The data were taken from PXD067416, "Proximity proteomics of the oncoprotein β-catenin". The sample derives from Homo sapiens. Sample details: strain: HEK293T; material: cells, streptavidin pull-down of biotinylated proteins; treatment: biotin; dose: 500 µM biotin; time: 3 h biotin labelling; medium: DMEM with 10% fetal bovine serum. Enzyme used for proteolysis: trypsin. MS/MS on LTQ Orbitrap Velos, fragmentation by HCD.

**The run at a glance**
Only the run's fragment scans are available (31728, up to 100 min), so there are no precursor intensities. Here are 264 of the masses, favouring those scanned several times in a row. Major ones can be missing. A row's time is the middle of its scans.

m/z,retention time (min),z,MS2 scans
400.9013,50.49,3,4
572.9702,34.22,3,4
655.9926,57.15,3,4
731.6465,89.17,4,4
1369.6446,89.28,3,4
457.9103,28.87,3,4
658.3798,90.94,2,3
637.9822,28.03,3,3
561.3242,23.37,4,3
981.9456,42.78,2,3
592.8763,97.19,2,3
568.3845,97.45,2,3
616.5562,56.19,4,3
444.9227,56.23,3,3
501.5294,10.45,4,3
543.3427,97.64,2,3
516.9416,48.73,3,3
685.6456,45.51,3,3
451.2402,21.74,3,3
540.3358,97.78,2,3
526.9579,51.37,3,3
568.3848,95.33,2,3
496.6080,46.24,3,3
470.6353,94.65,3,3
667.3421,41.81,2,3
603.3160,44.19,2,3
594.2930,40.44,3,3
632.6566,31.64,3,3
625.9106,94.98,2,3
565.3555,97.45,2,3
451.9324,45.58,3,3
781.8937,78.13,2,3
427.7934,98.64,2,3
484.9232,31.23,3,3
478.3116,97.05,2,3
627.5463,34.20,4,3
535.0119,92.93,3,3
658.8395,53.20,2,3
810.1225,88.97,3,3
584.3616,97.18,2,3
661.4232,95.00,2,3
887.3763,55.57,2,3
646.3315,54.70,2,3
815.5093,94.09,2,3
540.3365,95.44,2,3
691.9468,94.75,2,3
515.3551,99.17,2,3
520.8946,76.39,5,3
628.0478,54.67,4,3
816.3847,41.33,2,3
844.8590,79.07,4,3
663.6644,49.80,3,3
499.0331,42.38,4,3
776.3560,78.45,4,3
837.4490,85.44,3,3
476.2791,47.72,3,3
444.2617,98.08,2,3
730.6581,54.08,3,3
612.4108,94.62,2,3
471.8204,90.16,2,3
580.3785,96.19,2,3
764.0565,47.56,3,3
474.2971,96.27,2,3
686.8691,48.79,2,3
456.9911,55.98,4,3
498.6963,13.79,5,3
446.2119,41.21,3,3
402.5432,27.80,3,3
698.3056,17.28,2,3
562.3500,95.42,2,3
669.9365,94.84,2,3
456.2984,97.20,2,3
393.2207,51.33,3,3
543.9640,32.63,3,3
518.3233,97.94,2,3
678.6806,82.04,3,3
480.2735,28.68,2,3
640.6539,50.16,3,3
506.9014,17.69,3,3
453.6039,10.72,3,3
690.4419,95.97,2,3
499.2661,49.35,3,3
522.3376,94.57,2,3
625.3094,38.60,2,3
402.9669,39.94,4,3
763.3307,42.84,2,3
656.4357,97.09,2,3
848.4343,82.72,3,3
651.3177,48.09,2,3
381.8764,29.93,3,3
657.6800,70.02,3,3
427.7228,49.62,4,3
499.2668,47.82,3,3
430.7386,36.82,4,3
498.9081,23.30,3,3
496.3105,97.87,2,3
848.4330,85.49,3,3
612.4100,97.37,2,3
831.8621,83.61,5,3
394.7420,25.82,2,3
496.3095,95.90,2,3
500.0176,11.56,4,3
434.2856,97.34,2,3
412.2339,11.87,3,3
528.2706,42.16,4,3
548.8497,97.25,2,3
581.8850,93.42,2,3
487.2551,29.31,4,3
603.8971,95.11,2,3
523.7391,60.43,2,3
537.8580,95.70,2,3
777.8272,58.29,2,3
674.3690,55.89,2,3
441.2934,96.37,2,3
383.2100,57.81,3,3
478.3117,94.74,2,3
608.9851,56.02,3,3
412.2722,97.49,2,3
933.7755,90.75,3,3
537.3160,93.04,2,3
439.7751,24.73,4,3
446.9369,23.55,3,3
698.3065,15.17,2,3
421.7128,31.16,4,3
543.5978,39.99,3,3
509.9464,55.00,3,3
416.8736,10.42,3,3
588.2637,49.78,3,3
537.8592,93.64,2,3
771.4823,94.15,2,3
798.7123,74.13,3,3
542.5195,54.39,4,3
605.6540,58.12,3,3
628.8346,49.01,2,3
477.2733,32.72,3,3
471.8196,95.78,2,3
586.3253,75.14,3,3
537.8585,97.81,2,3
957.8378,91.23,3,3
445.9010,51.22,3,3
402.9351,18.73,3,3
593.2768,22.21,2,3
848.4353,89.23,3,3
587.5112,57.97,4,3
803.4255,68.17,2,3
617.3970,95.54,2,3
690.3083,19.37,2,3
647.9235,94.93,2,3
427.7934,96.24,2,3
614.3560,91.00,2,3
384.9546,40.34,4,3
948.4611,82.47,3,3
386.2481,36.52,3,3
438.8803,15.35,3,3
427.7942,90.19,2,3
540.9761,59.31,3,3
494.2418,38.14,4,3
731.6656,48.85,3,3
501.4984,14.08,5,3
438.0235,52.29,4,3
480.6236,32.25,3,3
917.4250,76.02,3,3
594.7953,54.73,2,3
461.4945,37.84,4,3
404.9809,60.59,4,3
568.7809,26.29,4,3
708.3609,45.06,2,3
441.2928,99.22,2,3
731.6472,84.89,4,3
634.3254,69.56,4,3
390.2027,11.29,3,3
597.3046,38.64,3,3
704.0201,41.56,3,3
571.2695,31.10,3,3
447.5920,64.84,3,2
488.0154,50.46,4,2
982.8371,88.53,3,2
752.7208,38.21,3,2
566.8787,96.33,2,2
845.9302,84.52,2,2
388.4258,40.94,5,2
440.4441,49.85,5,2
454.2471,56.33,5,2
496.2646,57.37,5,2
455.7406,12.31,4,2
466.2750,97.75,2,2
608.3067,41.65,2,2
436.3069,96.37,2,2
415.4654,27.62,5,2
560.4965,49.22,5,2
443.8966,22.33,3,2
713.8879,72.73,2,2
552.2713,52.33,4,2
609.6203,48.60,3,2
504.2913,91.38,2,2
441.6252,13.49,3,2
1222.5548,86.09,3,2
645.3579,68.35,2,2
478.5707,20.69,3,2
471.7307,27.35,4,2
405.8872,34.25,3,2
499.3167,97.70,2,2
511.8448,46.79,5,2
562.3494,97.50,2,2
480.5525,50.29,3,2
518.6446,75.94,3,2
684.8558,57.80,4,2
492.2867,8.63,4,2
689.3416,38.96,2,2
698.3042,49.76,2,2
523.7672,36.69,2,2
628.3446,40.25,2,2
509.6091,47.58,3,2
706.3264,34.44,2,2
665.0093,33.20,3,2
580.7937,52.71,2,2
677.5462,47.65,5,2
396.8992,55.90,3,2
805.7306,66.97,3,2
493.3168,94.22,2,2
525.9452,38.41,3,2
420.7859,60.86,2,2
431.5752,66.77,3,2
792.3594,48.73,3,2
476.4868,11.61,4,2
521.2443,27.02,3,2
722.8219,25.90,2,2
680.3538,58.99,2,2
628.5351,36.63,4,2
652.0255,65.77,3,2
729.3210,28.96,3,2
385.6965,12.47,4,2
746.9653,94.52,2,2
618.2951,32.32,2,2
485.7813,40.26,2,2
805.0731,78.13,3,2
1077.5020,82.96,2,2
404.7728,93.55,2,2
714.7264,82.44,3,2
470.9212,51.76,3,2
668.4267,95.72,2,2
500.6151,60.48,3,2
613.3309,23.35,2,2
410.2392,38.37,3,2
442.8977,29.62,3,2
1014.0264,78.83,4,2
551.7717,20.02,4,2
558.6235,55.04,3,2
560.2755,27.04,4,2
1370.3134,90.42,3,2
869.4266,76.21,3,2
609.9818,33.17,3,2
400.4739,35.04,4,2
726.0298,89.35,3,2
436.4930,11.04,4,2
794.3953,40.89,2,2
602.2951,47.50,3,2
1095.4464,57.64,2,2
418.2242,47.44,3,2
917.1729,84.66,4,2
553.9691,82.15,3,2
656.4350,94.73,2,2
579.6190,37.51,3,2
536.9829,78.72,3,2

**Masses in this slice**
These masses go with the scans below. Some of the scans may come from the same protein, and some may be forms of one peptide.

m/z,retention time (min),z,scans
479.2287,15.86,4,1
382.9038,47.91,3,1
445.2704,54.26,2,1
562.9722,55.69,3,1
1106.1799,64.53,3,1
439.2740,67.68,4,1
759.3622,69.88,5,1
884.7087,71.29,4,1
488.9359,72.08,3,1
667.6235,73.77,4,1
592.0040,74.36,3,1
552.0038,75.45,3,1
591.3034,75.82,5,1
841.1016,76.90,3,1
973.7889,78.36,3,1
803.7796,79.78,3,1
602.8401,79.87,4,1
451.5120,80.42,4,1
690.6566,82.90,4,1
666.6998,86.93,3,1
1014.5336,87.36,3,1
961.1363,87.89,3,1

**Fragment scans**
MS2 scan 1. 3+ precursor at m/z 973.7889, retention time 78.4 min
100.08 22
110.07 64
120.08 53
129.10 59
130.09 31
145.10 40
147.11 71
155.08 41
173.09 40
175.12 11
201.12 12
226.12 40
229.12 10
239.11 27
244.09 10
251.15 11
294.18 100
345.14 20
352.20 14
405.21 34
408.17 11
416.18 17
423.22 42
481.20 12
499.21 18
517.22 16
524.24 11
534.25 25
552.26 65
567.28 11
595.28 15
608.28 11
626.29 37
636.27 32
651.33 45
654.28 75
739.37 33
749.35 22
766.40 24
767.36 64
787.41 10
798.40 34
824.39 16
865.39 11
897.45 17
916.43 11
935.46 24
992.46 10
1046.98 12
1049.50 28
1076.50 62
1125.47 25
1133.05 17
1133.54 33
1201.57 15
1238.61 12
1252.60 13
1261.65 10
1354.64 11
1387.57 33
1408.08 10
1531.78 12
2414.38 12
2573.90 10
First choice: ATAGDTHLGGEDFDNRLVNHFVEEFK with an M+1 precursor (probable)
Source protein: Heat shock 70 kDa protein 1A (HSPA1A, P0DMV8)
Peak labels: 110.07 is imm H; 120.08 is imm F; 129.10 is y1-H2O; 130.09 is y1-NH3; 145.10 is a2; 147.11 is y1; 155.08 is b2-H2O; 173.09 is b2; 201.12 is VE-CO internal; 226.12 is b3-H2O; 229.12 is VE internal; 239.11 is TH internal; 244.09 is AGD internal; 251.15 is HL internal; 294.18 is y2; 345.14 is TAGD internal; 352.20 is THL internal; 405.21 is y3-H2O; 416.18 is b5; 423.22 is y3; 499.21 is b6-H2O; 517.22 is b6; 534.25 is y4-H2O; 552.26 is y4; 626.29 is a7; 636.27 is b7-H2O; 651.33 is y5; 654.28 is b7; 739.37 is a8; 749.35 is b8-H2O; 766.40 is y12^2+; 767.36 is b8; 798.40 is y6; 824.39 is b9; 897.45 is y14^2+; 935.46 is y7; 992.46 is b19^2+; 1049.50 is y8; 1076.50 is y18^2+; 1125.47 is b12; 1133.05 is y19^2+; 1133.54 is y19^2+ isotope; 1201.57 is y20^2+; 1261.65 is y10; 1387.57 is b14; 1531.78 is y12

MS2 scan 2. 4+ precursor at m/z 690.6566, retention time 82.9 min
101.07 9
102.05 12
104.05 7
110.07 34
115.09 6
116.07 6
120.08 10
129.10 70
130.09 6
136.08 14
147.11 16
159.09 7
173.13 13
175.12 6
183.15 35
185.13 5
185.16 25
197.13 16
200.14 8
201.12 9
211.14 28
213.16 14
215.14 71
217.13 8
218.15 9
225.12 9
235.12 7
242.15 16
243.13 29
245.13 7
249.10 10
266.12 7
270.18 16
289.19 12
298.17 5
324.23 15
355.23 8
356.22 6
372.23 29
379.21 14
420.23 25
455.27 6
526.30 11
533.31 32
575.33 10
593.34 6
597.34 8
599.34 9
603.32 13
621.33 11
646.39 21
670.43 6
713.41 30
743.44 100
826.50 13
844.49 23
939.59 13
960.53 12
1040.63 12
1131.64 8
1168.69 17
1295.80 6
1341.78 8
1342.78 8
First choice: ELLQHPFLKLAKPLSSLTPLIMAAK (secure)
Source protein: Serine/threonine-protein kinase PAK 2 (PAK2, Q13177)
Peak labels: 101.07 is imm Q; 102.05 is a1; 104.05 is imm M; 110.07 is imm H; 120.08 is imm F; 129.10 is y1-H2O; 130.09 is y1-NH3; 147.11 is y1; 183.15 is PL-CO internal; 185.13 is LA internal; 200.14 is y2-H2O; 201.12 is y2-NH3; 211.14 is PL internal; 215.14 is a2; 217.13 is PF-CO internal; 218.15 is y2; 225.12 is b2-H2O; 235.12 is HP internal; 242.15 is LQ internal; 243.13 is b2; 245.13 is PF internal; 266.12 is QH internal; 289.19 is y3; 298.17 is PLS internal; 324.23 is PLI internal; 355.23 is LLQ internal; 356.22 is b3; 372.23 is y7^2+; 379.21 is LQH internal; 420.23 is y4; 455.27 is PLIM internal; 526.30 is PLIMA internal; 533.31 is y5; 593.34 is a5; 597.34 is PLIMAA internal; 599.34 is PLSSLT internal; 603.32 is b5-H2O; 621.33 is b5; 646.39 is y6; 670.43 is PFLKLA internal; 743.44 is y7; 844.49 is y8; 960.53 is b8-H2O; 1131.64 is y11; 1341.78 is y13; 1342.78 is y13 isotope

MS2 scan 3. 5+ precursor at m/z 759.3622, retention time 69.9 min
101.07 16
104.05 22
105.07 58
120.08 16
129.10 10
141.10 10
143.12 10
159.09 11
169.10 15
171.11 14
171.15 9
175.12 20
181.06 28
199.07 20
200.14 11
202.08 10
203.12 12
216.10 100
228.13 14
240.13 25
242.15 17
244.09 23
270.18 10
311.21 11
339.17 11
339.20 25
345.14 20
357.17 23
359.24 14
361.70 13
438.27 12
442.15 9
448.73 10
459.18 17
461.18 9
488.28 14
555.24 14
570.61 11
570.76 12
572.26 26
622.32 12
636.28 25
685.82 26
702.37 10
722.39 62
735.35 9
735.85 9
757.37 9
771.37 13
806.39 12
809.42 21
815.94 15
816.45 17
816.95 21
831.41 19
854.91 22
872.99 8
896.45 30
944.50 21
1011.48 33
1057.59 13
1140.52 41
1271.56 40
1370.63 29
First choice: SQENILQGFSTSHKEGVNQPAAVVMEDSSPHEALR (probable)
Source protein: Leucine zipper protein 1 (LUZP1, Q86V48)
Peak labels: 101.07 is imm Q; 104.05 is imm M; 120.08 is imm F; 141.10 is PA-CO internal; 143.12 is AV-CO internal; 169.10 is PA internal; 171.11 is AV internal; 175.12 is y1; 199.07 is b2-NH3; 200.14 is NI-CO internal; 216.10 is b2; 228.13 is NI internal; 240.13 is PAA internal; 242.15 is LQ internal; 244.09 is EN internal; 270.18 is AVV internal; 339.17 is ENI-H2O internal; 339.20 is PAAV internal; 345.14 is b3; 357.17 is ENI internal; 359.24 is y3; 361.70 is y6^2+; 438.27 is PAAVV internal; 442.15 is b4-NH3; 448.73 is y8^2+; 459.18 is b4; 488.28 is y4; 555.24 is b5-NH3; 570.76 is y10^2+; 572.26 is b5; 636.28 is y11^2+; 685.82 is y12^2+; 722.39 is y6; 735.35 is y13^2+; 735.85 is y13^2+ isotope; 806.39 is y15^2+; 809.42 is y7; 854.91 is y16^2+; 896.45 is y8; 1011.48 is y9; 1140.52 is y10; 1271.56 is y11; 1370.63 is y12

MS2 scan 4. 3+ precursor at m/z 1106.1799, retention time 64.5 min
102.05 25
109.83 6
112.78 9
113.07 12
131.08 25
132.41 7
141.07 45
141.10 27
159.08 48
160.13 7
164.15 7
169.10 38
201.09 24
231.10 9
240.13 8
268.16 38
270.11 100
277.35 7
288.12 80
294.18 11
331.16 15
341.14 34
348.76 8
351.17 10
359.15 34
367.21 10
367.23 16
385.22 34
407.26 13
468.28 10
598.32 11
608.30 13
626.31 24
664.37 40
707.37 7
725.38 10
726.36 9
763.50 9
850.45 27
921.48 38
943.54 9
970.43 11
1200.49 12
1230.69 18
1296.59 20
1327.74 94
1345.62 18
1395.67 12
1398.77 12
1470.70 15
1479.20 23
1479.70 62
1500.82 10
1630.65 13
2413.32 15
First choice: GTEAPAVVTEEEDDDEETAPPVIAPRPDHTK with an M+1 precursor (outside chance)
Source protein: Serine/threonine-protein kinase PAK 2 (PAK2, Q13177), if the peptide is right
Peak labels: 102.05 is imm E; 131.08 is a2; 141.07 is b2-H2O; 141.10 is AP-CO internal; 159.08 is b2; 169.10 is AP internal; 201.09 is EA internal; 231.10 is TE internal; 240.13 is APA internal; 268.16 is PAV internal; 270.11 is b3-H2O; 288.12 is b3; 294.18 is PPV internal; 331.16 is a4; 341.14 is b4-H2O; 359.15 is b4; 367.21 is y3-H2O; 367.23 is PAVV internal; 385.22 is y3; 407.26 is PPVI internal; 468.28 is PAVVT internal; 598.32 is a7; 608.30 is b7-H2O; 626.31 is b7; 664.37 is y12^2+; 707.37 is b8-H2O; 725.38 is b8; 850.45 is y7; 921.48 is y8; 1230.69 is y11; 1327.74 is y12; 1345.62 is y24^2+; 1398.77 is y13; 1479.20 is y27^2+; 1479.70 is y27^2+ isotope

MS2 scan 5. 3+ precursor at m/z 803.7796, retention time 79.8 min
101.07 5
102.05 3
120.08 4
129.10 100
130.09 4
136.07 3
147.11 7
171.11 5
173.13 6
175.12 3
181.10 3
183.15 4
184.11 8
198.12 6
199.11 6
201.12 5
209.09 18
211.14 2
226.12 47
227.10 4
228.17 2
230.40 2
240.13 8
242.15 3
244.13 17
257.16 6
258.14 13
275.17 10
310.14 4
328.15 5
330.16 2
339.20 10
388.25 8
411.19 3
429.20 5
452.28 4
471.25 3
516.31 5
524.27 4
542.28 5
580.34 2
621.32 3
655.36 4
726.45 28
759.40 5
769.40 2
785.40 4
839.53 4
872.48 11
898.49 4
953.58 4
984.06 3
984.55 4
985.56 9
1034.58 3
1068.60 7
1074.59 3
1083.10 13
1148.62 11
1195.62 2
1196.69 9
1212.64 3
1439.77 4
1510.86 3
First choice: DKPTETLLNTVKDNLPIQIQK with an M+1 precursor (probable)
Source protein: Spermatid perinuclear RNA-binding protein (STRBP, Q96SI9)
Peak labels: 101.07 is imm Q; 102.05 is imm E; 129.10 is y1-H2O; 130.09 is y1-NH3; 147.11 is y1; 171.11 is PT-CO internal; 173.13 is TV-CO internal; 181.10 is PT-H2O internal; 183.15 is LP-CO internal; 199.11 is PT internal; 201.12 is TV internal; 211.14 is LP internal; 226.12 is b2-H2O; 227.10 is b2-NH3; 228.17 is VK internal; 242.15 is IQ internal; 244.13 is b2; 257.16 is y2-H2O; 258.14 is y2-NH3; 275.17 is y2; 328.15 is b6-NH3^2+; 339.20 is PIQ internal; 388.25 is y3; 429.20 is PTET internal; 452.28 is LPIQ internal; 471.25 is KDNL internal; 516.31 is y4; 542.28 is PTETL internal; 580.34 is PIQIQ internal; 655.36 is PTETLL internal; 726.45 is y6; 785.40 is b7; 839.53 is y7; 898.49 is b8; 953.58 is y8; 984.06 is y17^2+; 984.55 is y17^2+ isotope; 1034.58 is y18^2+; 1068.60 is y9; 1074.59 is y19-NH3^2+; 1083.10 is y19^2+; 1195.62 is b11-NH3; 1196.69 is y10; 1212.64 is b11; 1510.86 is y13

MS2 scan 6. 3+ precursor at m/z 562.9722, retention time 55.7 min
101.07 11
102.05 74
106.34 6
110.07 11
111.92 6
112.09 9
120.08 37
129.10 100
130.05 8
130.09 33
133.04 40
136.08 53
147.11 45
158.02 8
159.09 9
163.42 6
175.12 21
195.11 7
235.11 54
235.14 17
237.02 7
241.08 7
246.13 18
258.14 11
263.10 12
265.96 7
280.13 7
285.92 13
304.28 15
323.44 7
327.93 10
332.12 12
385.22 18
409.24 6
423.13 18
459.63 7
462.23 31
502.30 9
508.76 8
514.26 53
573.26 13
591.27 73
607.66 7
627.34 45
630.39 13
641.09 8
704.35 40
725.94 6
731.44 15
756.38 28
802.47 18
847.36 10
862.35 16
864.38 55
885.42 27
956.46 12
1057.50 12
First choice: RLDELEEATKNLQK (secure)
Source protein: Leucine zipper protein 1 (LUZP1, Q86V48)
Peak labels: 101.07 is imm Q; 102.05 is imm E; 112.09 is imm R-NH3; 129.10 is y1-H2O; 130.09 is y1-NH3; 147.11 is y1; 258.14 is y2-NH3; 385.22 is b3; 502.30 is y4; 514.26 is b4; 627.34 is b5; 630.39 is y5; 731.44 is y6; 756.38 is b6; 802.47 is y7; 885.42 is b7; 956.46 is b8; 1057.50 is b9

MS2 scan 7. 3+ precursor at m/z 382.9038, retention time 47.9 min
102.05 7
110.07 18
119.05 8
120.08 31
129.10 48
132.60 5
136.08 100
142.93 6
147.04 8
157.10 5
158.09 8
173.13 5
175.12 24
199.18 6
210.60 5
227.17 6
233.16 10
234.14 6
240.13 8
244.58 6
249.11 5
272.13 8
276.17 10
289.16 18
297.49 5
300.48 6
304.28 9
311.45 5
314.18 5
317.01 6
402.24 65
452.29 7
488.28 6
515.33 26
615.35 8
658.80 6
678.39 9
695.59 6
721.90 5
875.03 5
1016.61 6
First choice: QKLVYILNR (secure)
Source protein: Splicing factor 3B subunit 3 (SF3B3, Q15393)
Peak labels: 120.08 is b2-H2O^2+; 136.08 is imm Y; 158.09 is y1-NH3; 175.12 is y1; 199.18 is IL-CO internal; 227.17 is IL internal; 240.13 is b2-NH3; 272.13 is y2-NH3; 289.16 is y2; 402.24 is y3; 452.29 is b4-NH3; 515.33 is y4; 615.35 is b5-NH3; 678.39 is y5

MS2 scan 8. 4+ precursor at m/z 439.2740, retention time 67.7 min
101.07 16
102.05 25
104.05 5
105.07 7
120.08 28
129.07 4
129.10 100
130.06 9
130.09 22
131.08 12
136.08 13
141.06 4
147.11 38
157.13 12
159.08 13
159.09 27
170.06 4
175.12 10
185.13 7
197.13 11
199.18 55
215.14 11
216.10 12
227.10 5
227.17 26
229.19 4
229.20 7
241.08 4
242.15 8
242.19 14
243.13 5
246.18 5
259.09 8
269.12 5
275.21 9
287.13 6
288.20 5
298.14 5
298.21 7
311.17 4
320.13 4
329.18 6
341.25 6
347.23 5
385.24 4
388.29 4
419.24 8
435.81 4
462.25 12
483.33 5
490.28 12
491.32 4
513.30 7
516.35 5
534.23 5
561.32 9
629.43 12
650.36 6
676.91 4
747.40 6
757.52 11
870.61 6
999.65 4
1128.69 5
First choice: LLASQLEEIKLQIKK (secure)
Source protein: Leucine zipper protein 1 (LUZP1, Q86V48)
Peak labels: 101.07 is imm Q; 102.05 is imm E; 129.10 is y1-H2O; 130.09 is y1-NH3; 147.11 is y1; 199.18 is a2; 227.17 is b2; 269.12 is ASQ-H2O internal; 275.21 is y2; 287.13 is ASQ internal; 298.21 is b3; 311.17 is SQL-H2O internal; 329.18 is SQL internal; 385.24 is b4; 388.29 is y3; 435.81 is y7^2+; 483.33 is IKLQ internal; 491.32 is y8-H2O^2+; 513.30 is b5; 516.35 is y4; 629.43 is y5; 676.91 is y11-NH3^2+; 757.52 is y6; 870.61 is y7; 999.65 is y8; 1128.69 is y9

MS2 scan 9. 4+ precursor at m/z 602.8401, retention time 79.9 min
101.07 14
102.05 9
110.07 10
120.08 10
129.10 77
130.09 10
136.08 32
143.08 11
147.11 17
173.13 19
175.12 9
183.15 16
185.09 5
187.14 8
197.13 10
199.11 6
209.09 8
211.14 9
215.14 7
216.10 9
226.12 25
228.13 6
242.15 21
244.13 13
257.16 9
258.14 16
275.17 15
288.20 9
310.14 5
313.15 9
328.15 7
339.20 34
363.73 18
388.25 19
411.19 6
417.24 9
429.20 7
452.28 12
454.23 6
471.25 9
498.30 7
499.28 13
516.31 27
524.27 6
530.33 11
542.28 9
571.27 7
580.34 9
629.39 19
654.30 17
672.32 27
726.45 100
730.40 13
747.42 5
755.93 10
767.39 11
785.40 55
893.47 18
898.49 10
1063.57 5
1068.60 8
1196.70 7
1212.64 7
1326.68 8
First choice: DKPTETLLNTVKDNLPIQIQK (secure)
Source protein: Spermatid perinuclear RNA-binding protein (STRBP, Q96SI9)
Peak labels: 101.07 is imm Q; 102.05 is imm E; 129.10 is y1-H2O; 130.09 is y1-NH3; 147.11 is y1; 183.15 is LP-CO internal; 187.14 is TL-CO internal; 197.13 is TL-H2O internal; 199.11 is PT internal; 211.14 is LP internal; 215.14 is TL internal; 216.10 is NT internal; 226.12 is b2-H2O; 228.13 is LN internal; 244.13 is b2; 257.16 is y2-H2O; 258.14 is y2-NH3; 275.17 is y2; 328.15 is b6-NH3^2+; 363.73 is y6^2+; 388.25 is y3; 429.20 is PTET internal; 452.28 is LPIQ internal; 471.25 is KDNL internal; 498.30 is y4-H2O; 499.28 is y4-NH3; 516.31 is y4; 542.28 is PTETL internal; 571.27 is b5; 580.34 is PIQIQ internal; 629.39 is y5; 654.30 is b6-H2O; 672.32 is b6; 726.45 is y6; 747.42 is y13-NH3^2+; 755.93 is y13^2+; 767.39 is b7-H2O; 785.40 is b7; 898.49 is b8; 1068.60 is y9; 1196.70 is y10; 1212.64 is b11
Probably mixed in: AAVPSGASTGIYEALELR, 3+, precursor 602.32. Ions: 143.08 is b2; 175.12 is y1; 242.15 is b3; 288.20 is y2; 339.20 is b4; 417.24 is y3; 530.33 is y4; 730.40 is y6; 893.47 is y7; 1063.57 is y9

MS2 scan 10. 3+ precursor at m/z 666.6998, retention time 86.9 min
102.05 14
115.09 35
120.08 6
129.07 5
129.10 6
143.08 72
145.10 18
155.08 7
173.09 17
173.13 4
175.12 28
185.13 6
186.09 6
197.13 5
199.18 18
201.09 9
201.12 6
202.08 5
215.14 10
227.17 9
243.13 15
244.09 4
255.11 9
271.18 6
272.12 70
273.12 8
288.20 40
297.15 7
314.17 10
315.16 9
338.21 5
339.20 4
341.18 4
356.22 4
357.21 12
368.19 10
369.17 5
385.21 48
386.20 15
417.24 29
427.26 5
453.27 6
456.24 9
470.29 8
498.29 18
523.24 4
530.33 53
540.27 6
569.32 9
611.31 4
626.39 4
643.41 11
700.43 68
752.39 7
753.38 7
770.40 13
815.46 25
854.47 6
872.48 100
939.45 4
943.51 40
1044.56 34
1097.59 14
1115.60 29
First choice: AAELIANSLATAGDGLIELR (secure)
Source protein: Prohibitin 1 (PHB1, P35232)
Peak labels: 102.05 is imm E; 115.09 is a2; 129.07 is AG internal; 143.08 is b2; 145.10 is AT-CO internal; 155.08 is AT-H2O internal; 173.09 is AT internal; 173.13 is SL-CO internal; 175.12 is y1; 185.13 is IA internal; 186.09 is AN internal; 199.18 is LI-CO internal; 201.09 is AE internal; 201.12 is SL internal; 202.08 is NS internal; 215.14 is EL-CO internal; 227.17 is LI internal; 243.13 is EL internal; 244.09 is AGD internal; 255.11 is ANS-H2O internal; 271.18 is y2-NH3; 272.12 is b3; 273.12 is ANS internal; 288.20 is y2; 297.15 is NSL-H2O internal; 314.17 is AEL internal; 315.16 is NSL internal; 338.21 is ELI-H2O internal; 356.22 is ELI internal; 357.21 is a4; 385.21 is b4; 386.20 is IANS internal; 417.24 is y3; 427.26 is AELI internal; 470.29 is a5; 498.29 is b5; 530.33 is y4; 569.32 is b6; 643.41 is y5; 700.43 is y6; 752.39 is b8-H2O; 753.38 is b8-NH3; 770.40 is b8; 815.46 is y7; 854.47 is y8-H2O; 872.48 is y8; 943.51 is y9; 1044.56 is y10; 1097.59 is y11-H2O; 1115.60 is y11

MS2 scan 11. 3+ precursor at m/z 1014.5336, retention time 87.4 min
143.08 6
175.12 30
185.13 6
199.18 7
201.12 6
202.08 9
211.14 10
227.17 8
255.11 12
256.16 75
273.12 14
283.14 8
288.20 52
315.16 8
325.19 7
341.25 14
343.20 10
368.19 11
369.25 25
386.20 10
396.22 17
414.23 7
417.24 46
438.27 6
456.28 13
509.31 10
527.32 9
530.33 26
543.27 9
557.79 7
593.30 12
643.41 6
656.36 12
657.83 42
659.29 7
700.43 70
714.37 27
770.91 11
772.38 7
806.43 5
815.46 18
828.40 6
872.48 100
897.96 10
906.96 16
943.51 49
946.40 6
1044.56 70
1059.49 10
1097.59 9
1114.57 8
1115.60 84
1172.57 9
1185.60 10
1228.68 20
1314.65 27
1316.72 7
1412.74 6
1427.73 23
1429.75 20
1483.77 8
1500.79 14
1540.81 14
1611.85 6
First choice: AAIISAEGDSKAAELIANSLATAGDGLIELR with an M+1 precursor (probable)
Source protein: Prohibitin 1 (PHB1, P35232)
Peak labels: 143.08 is b2; 175.12 is y1; 185.13 is AI internal; 199.18 is II-CO internal; 201.12 is IS internal; 202.08 is NS internal; 227.17 is II internal; 255.11 is ANS-H2O internal; 256.16 is b3; 273.12 is ANS internal; 288.20 is y2; 315.16 is NSL internal; 341.25 is a4; 369.25 is b4; 386.20 is IANS internal; 417.24 is y3; 438.27 is b5-H2O; 456.28 is b5; 509.31 is b6-H2O; 527.32 is b6; 530.33 is y4; 557.79 is b12^2+; 593.30 is b13^2+; 643.41 is y5; 656.36 is b7; 657.83 is b14^2+; 700.43 is y6; 714.37 is b15^2+; 770.91 is b16^2+; 806.43 is b17^2+; 815.46 is y7; 828.40 is b9; 872.48 is y8; 897.96 is b19-H2O^2+; 906.96 is b19^2+; 943.51 is y9; 1044.56 is y10; 1097.59 is y11-H2O; 1114.57 is b12; 1115.60 is y11; 1185.60 is b13; 1228.68 is y12; 1314.65 is b14; 1412.74 is y14-NH3; 1427.73 is b15; 1429.75 is y14; 1483.77 is y15-NH3; 1500.79 is y15; 1540.81 is b16; 1611.85 is b17

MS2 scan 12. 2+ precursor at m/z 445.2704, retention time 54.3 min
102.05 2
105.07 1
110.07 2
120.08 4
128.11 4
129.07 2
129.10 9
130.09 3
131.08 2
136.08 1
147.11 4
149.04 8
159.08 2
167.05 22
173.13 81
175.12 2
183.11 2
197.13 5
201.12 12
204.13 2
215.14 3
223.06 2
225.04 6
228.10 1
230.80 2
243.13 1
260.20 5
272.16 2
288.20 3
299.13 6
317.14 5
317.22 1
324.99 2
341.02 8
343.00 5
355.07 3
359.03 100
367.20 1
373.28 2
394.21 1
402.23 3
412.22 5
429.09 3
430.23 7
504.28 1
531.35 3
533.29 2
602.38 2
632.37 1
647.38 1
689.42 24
First choice: SISASALLK (secure)
Source protein: Protein MCM10 homolog (MCM10, Q7L590)
Peak labels: 129.10 is y1-H2O; 130.09 is y1-NH3; 147.11 is y1; 173.13 is a2; 183.11 is b2-H2O; 201.12 is b2; 260.20 is y2; 272.16 is ISA internal; 317.14 is SASA internal; 373.28 is y3; 531.35 is y5; 602.38 is y6; 689.42 is y7

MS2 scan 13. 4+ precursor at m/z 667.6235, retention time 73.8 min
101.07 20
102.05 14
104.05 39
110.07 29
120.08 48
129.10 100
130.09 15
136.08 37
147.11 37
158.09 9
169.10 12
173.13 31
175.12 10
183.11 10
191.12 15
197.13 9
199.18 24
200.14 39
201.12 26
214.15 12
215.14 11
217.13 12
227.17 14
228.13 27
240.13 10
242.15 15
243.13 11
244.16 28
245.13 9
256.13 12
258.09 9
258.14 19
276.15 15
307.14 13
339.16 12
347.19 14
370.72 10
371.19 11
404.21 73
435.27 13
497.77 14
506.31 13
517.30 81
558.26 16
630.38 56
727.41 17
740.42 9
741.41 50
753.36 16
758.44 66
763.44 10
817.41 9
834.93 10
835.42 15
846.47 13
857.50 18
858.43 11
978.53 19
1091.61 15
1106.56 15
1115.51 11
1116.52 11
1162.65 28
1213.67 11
First choice: LIAHAGSLTNLAKYPASTVQILGAEK with an M+1 precursor (probable)
Source protein: Nucleolar protein 56 (NOP56, O00567)
Peak labels: 101.07 is imm Q; 102.05 is imm E; 110.07 is imm H; 129.10 is y1-H2O; 130.09 is y1-NH3; 136.08 is imm Y; 147.11 is y1; 169.10 is PA internal; 173.13 is SL-CO internal; 183.11 is SL-H2O internal; 197.13 is LT-H2O internal; 199.18 is a2; 200.14 is AK internal; 201.12 is SL internal; 214.15 is QI-CO internal; 215.14 is LT internal; 227.17 is b2; 228.13 is NL internal; 242.15 is QI internal; 256.13 is PAS internal; 258.14 is y2-H2O; 276.15 is y2; 347.19 is y3; 370.72 is y7-H2O^2+; 371.19 is LGAE internal; 404.21 is y4; 435.27 is b4; 506.31 is b5; 517.30 is y5; 630.38 is y6; 727.41 is b14^2+; 740.42 is y7-H2O; 741.41 is y7-NH3; 758.44 is y7; 763.44 is b8; 846.47 is b9-H2O; 857.50 is y8; 978.53 is b10; 1091.61 is b11; 1162.65 is b12; 1213.67 is y12

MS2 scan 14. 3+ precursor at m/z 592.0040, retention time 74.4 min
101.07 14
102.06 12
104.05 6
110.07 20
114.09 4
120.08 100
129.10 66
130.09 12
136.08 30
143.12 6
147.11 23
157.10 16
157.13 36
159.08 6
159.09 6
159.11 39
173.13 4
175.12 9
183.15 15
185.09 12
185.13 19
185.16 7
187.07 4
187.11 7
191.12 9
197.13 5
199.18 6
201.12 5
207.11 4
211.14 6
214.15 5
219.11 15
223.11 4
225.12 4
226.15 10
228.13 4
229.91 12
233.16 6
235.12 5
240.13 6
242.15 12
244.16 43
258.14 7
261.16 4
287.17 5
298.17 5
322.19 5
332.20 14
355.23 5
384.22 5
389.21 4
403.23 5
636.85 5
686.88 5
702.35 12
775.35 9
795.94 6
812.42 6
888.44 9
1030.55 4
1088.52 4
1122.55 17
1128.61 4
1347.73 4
First choice: ALFAVGVGRPSFGLGTPK (probable)
Source protein: Histone-lysine N-methyltransferase 2D (KMT2D, O14686)
Peak labels: 120.08 is imm F; 129.10 is y1-H2O; 130.09 is y1-NH3; 147.11 is y1; 157.13 is a2; 185.13 is b2; 226.15 is y2-H2O; 228.13 is AVG internal; 244.16 is y2; 332.20 is b3; 384.22 is y4-H2O; 403.23 is b4; 636.85 is y13^2+; 686.88 is b14^2+

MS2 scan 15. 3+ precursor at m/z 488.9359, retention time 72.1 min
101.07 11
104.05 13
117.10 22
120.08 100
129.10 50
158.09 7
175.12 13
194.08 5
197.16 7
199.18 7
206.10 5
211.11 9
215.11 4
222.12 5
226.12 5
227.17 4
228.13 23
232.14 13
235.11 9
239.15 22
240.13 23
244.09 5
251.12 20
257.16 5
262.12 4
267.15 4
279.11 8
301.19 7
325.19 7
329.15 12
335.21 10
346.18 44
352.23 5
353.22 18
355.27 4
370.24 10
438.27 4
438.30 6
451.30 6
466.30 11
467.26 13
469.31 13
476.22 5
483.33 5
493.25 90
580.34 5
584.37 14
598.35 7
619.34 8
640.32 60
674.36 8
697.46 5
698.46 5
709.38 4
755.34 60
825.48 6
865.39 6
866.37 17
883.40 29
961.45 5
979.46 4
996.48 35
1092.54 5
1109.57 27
First choice: VQKLLQDFFNGR (secure)
Source protein: Heat shock 70 kDa protein 1A (HSPA1A, P0DMV8)
Peak labels: 101.07 is imm Q; 120.08 is imm F; 158.09 is y1-NH3; 175.12 is y1; 199.18 is LL-CO internal; 211.11 is b2-NH3; 215.11 is y2-NH3; 227.17 is LL internal; 228.13 is b2; 232.14 is y2; 244.09 is QD internal; 257.16 is QK internal; 262.12 is FN internal; 329.15 is y3-NH3; 346.18 is y3; 355.27 is KLL internal; 370.24 is QKL internal; 451.30 is b4-H2O; 469.31 is b4; 476.22 is y4-NH3; 483.33 is QKLL internal; 493.25 is y4; 619.34 is y10^2+; 640.32 is y5; 674.36 is y11-H2O^2+; 755.34 is y6; 825.48 is b7; 865.39 is y7-H2O; 866.37 is y7-NH3; 883.40 is y7; 979.46 is y8-NH3; 996.48 is y8; 1092.54 is y9-NH3; 1109.57 is y9

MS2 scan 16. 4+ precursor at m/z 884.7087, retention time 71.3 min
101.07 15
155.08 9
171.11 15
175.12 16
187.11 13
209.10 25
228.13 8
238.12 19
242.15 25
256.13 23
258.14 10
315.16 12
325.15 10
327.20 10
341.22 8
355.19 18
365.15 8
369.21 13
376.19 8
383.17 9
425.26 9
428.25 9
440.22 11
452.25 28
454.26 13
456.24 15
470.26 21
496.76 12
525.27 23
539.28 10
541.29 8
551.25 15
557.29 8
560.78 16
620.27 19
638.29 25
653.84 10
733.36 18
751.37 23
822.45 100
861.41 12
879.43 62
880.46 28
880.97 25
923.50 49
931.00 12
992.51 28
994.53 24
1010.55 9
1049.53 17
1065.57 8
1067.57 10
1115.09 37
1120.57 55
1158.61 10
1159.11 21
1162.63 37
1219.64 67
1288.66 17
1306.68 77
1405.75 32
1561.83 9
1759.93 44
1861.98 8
First choice: AHSSPASLQLGAVSPGTLTPTGVVSGPAATPTAQHLR with an M+1 precursor (probable)
Source protein: Transcriptional coactivator YAP1 (YAP1, P46937)
Peak labels: 101.07 is imm Q; 155.08 is PG internal; 171.11 is LG internal; 175.12 is y1; 187.11 is VS internal; 209.10 is b2; 228.13 is GAV internal; 238.12 is SPA-H2O internal; 242.15 is LQ internal; 256.13 is SPA internal; 258.14 is AVS internal; 315.16 is GAVS internal; 341.22 is LGAV internal; 355.19 is AVSP internal; 365.15 is b4-H2O; 369.21 is PASL internal; 376.19 is b8^2+; 383.17 is b4; 425.26 is y3; 440.22 is b9^2+; 454.26 is PTGVV internal; 470.26 is PGTLT internal; 496.76 is b10^2+; 525.27 is b11^2+; 539.28 is PAATPT internal; 541.29 is PTGVVS internal; 551.25 is b6; 560.78 is b12^2+; 620.27 is b7-H2O; 638.29 is b7; 653.84 is b14^2+; 733.36 is b8-H2O; 751.37 is b8; 822.45 is y7; 861.41 is b9-H2O; 879.43 is b9; 923.50 is y8; 931.00 is y19^2+; 992.51 is b10; 994.53 is y9; 1049.53 is b11; 1065.57 is y10; 1115.09 is b24^2+; 1120.57 is b12; 1158.61 is b25^2+; 1159.11 is b25^2+ isotope; 1162.63 is y11; 1219.64 is b13; 1288.66 is b14-H2O; 1306.68 is b14; 1405.75 is y14; 1759.93 is y18

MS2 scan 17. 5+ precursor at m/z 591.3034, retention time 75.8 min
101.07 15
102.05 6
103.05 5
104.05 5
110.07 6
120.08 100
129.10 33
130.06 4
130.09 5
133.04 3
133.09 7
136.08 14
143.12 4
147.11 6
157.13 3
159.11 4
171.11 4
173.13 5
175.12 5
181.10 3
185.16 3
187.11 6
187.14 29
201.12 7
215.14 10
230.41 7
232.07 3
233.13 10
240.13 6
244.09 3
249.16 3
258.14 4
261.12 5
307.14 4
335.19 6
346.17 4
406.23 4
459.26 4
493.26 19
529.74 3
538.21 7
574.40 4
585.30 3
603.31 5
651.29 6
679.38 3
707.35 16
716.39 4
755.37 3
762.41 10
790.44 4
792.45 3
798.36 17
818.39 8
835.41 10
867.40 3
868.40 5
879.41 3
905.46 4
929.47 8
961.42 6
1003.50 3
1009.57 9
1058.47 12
First choice: none found

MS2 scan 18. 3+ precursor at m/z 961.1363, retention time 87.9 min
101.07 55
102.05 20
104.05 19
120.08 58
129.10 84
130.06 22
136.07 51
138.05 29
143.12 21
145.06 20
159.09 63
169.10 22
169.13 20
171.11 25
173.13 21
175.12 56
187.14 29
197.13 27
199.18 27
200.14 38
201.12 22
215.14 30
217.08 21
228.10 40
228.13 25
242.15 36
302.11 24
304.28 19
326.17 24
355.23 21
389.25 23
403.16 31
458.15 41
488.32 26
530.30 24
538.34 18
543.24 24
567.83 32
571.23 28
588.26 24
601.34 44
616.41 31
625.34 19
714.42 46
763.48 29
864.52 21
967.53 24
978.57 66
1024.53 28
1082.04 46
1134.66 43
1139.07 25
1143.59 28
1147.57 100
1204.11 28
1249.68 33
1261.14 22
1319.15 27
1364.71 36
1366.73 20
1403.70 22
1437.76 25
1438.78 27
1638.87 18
First choice: GSTDNLMDDIERAVDDGVNTFKVLTR (secure)
Source protein: T-complex protein 1 subunit theta (CCT8, P50990)
Peak labels: 102.05 is imm E; 104.05 is imm M; 120.08 is imm F; 143.12 is AV-CO internal; 145.06 is b2; 171.11 is AV internal; 175.12 is y1; 187.14 is LT-CO internal; 197.13 is LT-H2O internal; 200.14 is NL-CO internal; 215.14 is LT internal; 217.08 is TD internal; 228.10 is b3-H2O; 228.13 is NL internal; 389.25 is y3; 458.15 is b5-NH3; 488.32 is y4; 567.83 is y10^2+; 571.23 is b6-NH3; 588.26 is b6; 616.41 is y5; 625.34 is y11^2+; 763.48 is y6; 864.52 is y7; 978.57 is y8; 1024.53 is y18^2+; 1082.04 is y19^2+; 1134.66 is y10; 1139.07 is y20-NH3^2+; 1147.57 is y20^2+; 1204.11 is y21^2+; 1249.68 is y11; 1261.14 is y22^2+; 1364.71 is y12

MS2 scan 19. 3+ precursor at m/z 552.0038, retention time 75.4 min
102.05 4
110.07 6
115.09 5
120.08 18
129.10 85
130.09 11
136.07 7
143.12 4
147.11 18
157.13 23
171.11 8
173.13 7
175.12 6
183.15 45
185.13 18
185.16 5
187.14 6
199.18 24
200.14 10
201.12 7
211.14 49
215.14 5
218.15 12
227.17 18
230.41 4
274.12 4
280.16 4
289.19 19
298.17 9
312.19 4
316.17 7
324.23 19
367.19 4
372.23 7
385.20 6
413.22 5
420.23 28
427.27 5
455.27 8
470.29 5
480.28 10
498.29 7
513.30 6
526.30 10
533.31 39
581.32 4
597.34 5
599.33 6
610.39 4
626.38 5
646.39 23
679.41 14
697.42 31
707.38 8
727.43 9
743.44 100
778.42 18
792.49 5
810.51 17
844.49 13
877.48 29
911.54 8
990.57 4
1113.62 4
Relative to scan 2, this peptide measures about 1105.61 Da lighter. The peaks in common include that scan's y2, y3, y4, y5, y6, y7, y7^2+ and y8.
First choice: LAKPLSSLTPLIMAAK (secure)
Source protein: Serine/threonine-protein kinase PAK 2 (PAK2, Q13177)
Peak labels: 129.10 is y1-H2O; 130.09 is y1-NH3; 147.11 is y1; 157.13 is a2; 183.15 is PL-CO internal; 185.13 is b2; 187.14 is LT-CO internal; 200.14 is y2-H2O; 201.12 is y2-NH3; 211.14 is PL internal; 215.14 is LT internal; 218.15 is y2; 274.12 is MAA internal; 280.16 is PLS-H2O internal; 289.19 is y3; 298.17 is PLS internal; 312.19 is LTP internal; 316.17 is IMA internal; 324.23 is PLI internal; 372.23 is y7^2+; 385.20 is PLSS internal; 420.23 is y4; 455.27 is PLIM internal; 498.29 is PLSSL internal; 526.30 is PLIMA internal; 533.31 is y5; 597.34 is PLIMAA internal; 599.33 is PLSSLT internal; 610.39 is b6; 646.39 is y6; 679.41 is b7-H2O; 697.42 is b7; 743.44 is y7; 792.49 is b8-H2O; 810.51 is b8; 844.49 is y8; 911.54 is b9; 1113.62 is y11-H2O
Probably mixed in: ILVATNLFGR, 2+, precursor 552.33. Ions: 175.12 is y1; 227.17 is b2; 707.38 is y6; 778.42 is y7; 877.48 is y8; 990.57 is y9

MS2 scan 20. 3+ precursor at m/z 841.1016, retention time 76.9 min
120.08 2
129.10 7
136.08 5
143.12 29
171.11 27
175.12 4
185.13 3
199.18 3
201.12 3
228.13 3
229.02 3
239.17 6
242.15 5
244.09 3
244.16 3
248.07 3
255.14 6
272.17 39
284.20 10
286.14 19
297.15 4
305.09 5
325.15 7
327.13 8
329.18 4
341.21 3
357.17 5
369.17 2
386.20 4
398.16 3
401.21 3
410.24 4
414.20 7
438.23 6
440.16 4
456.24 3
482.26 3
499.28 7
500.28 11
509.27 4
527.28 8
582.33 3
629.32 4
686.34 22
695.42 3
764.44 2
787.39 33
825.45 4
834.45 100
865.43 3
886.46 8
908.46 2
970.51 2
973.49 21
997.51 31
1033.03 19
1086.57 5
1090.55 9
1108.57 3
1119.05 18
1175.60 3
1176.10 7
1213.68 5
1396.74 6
First choice: GLLGDAPNDPRGGTLLSVTGEVEPR with an M+1 precursor (probable)
Source protein: Cleavage stimulation factor subunit 2 (CSTF2, P33240) (or a close relative)
Peak labels: 143.12 is a2; 171.11 is b2; 175.12 is y1; 201.12 is LS internal; 244.09 is GDA internal; 255.14 is y2-NH3; 272.17 is y2; 284.20 is b3; 286.14 is LGD internal; 327.13 is PND internal; 329.18 is GGTL internal; 341.21 is b4; 357.17 is LGDA internal; 398.16 is DAPN internal; 401.21 is y3; 438.23 is b5-H2O; 456.24 is b5; 499.28 is a6; 500.28 is y4; 509.27 is b6-H2O; 527.28 is b6; 582.33 is PRGGTL internal; 629.32 is y5; 686.34 is y6; 787.39 is y7; 825.45 is y16-H2O^2+; 834.45 is y16^2+; 886.46 is y8; 973.49 is y9; 997.51 is y19^2+; 1033.03 is y20^2+; 1086.57 is y10; 1090.55 is y21^2+; 1119.05 is y22^2+; 1175.60 is y23^2+; 1176.10 is y23^2+ isotope; 1396.74 is y14-H2O

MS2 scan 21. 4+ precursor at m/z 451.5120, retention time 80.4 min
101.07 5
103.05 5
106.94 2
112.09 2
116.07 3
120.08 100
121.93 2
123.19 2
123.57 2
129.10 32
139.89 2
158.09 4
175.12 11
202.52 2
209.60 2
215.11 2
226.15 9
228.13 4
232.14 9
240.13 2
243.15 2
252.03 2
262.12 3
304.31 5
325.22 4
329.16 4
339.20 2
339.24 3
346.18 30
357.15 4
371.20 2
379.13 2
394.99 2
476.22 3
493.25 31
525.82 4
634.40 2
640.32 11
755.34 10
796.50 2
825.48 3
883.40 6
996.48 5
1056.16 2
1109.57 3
Against scan 15, the neutral mass is about 338.23 Da heavier. Recurring here: that scan's y2, y3, y4, y5, y6, y7, y8 and y9.
First choice: IPKVQKLLQDFFNGR (secure)
Source protein: Heat shock 70 kDa protein 1A (HSPA1A, P0DMV8)
Peak labels: 101.07 is imm Q; 112.09 is imm R-NH3; 120.08 is imm F; 158.09 is y1-NH3; 175.12 is y1; 215.11 is y2-NH3; 226.15 is PK internal; 228.13 is VQ internal; 232.14 is y2; 262.12 is FN internal; 325.22 is PKV internal; 329.16 is y3-NH3; 339.24 is b3; 346.18 is y3; 476.22 is y4-NH3; 493.25 is y4; 640.32 is y5; 755.34 is y6; 883.40 is y7; 996.48 is y8; 1109.57 is y9

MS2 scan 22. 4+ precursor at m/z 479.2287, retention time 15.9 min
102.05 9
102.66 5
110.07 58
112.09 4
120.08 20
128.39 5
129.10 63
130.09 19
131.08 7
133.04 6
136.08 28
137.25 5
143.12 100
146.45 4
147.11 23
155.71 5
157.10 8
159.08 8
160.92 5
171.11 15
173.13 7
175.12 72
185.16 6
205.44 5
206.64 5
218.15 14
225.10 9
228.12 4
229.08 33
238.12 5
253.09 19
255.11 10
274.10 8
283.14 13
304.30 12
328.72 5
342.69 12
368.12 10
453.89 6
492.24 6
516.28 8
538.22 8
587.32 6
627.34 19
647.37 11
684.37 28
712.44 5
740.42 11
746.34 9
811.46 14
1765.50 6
First choice: GIDIQDVSM(ox)VVNYDMAK (outside chance) / GIDIQDVSMVVNYDM(ox)AK (outside chance)
Source protein: Probable ATP-dependent RNA helicase DDX23 (DDX23, Q9BUQ8), if the peptide is right
Peak labels for the leading candidate: 129.10 is y1-H2O; 130.09 is y1-NH3; 136.08 is imm Y; 143.12 is a2; 147.11 is y1; 171.11 is b2; 218.15 is y2

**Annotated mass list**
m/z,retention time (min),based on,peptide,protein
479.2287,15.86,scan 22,GIDIQDVSM(ox)VVNYDMAK (only a guess),"DDX23, if the peptide is right"
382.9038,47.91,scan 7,QKLVYILNR,SF3B3
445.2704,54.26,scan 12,SISASALLK,MCM10
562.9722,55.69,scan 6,RLDELEEATKNLQK,LUZP1
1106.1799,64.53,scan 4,GTEAPAVVTEEEDDDEETAPPVIAPRPDHTK with an M+1 precursor (only a guess),"PAK2, if the peptide is right"
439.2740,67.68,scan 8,LLASQLEEIKLQIKK,LUZP1
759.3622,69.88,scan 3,SQENILQGFSTSHKEGVNQPAAVVMEDSSPHEALR,LUZP1
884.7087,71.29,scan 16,AHSSPASLQLGAVSPGTLTPTGVVSGPAATPTAQHLR with an M+1 precursor,YAP1
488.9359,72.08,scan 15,VQKLLQDFFNGR,HSPA1A
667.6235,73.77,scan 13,LIAHAGSLTNLAKYPASTVQILGAEK with an M+1 precursor,NOP56
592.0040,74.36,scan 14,ALFAVGVGRPSFGLGTPK,KMT2D
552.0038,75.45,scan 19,LAKPLSSLTPLIMAAK,PAK2
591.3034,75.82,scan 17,not assigned,-
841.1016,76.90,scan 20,GLLGDAPNDPRGGTLLSVTGEVEPR with an M+1 precursor,CSTF2 (or a close relative)
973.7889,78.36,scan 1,ATAGDTHLGGEDFDNRLVNHFVEEFK with an M+1 precursor,HSPA1A
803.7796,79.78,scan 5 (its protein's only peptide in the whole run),DKPTETLLNTVKDNLPIQIQK with an M+1 precursor,STRBP (rests on one peptide)
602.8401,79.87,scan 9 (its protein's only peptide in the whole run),DKPTETLLNTVKDNLPIQIQK,STRBP (rests on one peptide)
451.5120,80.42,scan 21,IPKVQKLLQDFFNGR,HSPA1A
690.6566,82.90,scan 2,ELLQHPFLKLAKPLSSLTPLIMAAK,PAK2
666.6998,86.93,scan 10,AAELIANSLATAGDGLIELR,PHB1
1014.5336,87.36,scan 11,AAIISAEGDSKAAELIANSLATAGDGLIELR with an M+1 precursor,PHB1
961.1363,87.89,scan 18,GSTDNLMDDIERAVDDGVNTFKVLTR,CCT8

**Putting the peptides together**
- Scans 1, 15 and 21: 3 peptides of Heat shock 70 kDa protein 1A (HSPA1A, P0DMV8). These scans cover residues 221-246 and 343-357 of its 641 residues.
- Scans 2 and 19: 2 peptides of Serine/threonine-protein kinase PAK 2 (PAK2, Q13177). These scans cover residues 493-517 of its 524 residues. Scan 4 may belong here too.
- Scans 3, 6 and 8: 3 peptides of Leucine zipper protein 1 (LUZP1, Q86V48). These scans cover residues 26-39, 335-349 and 611-645 of its 1076 residues.
- Scans 10 and 11: 2 peptides of Prohibitin 1 (PHB1, P35232). These scans cover residues 209-239 of its 272 residues.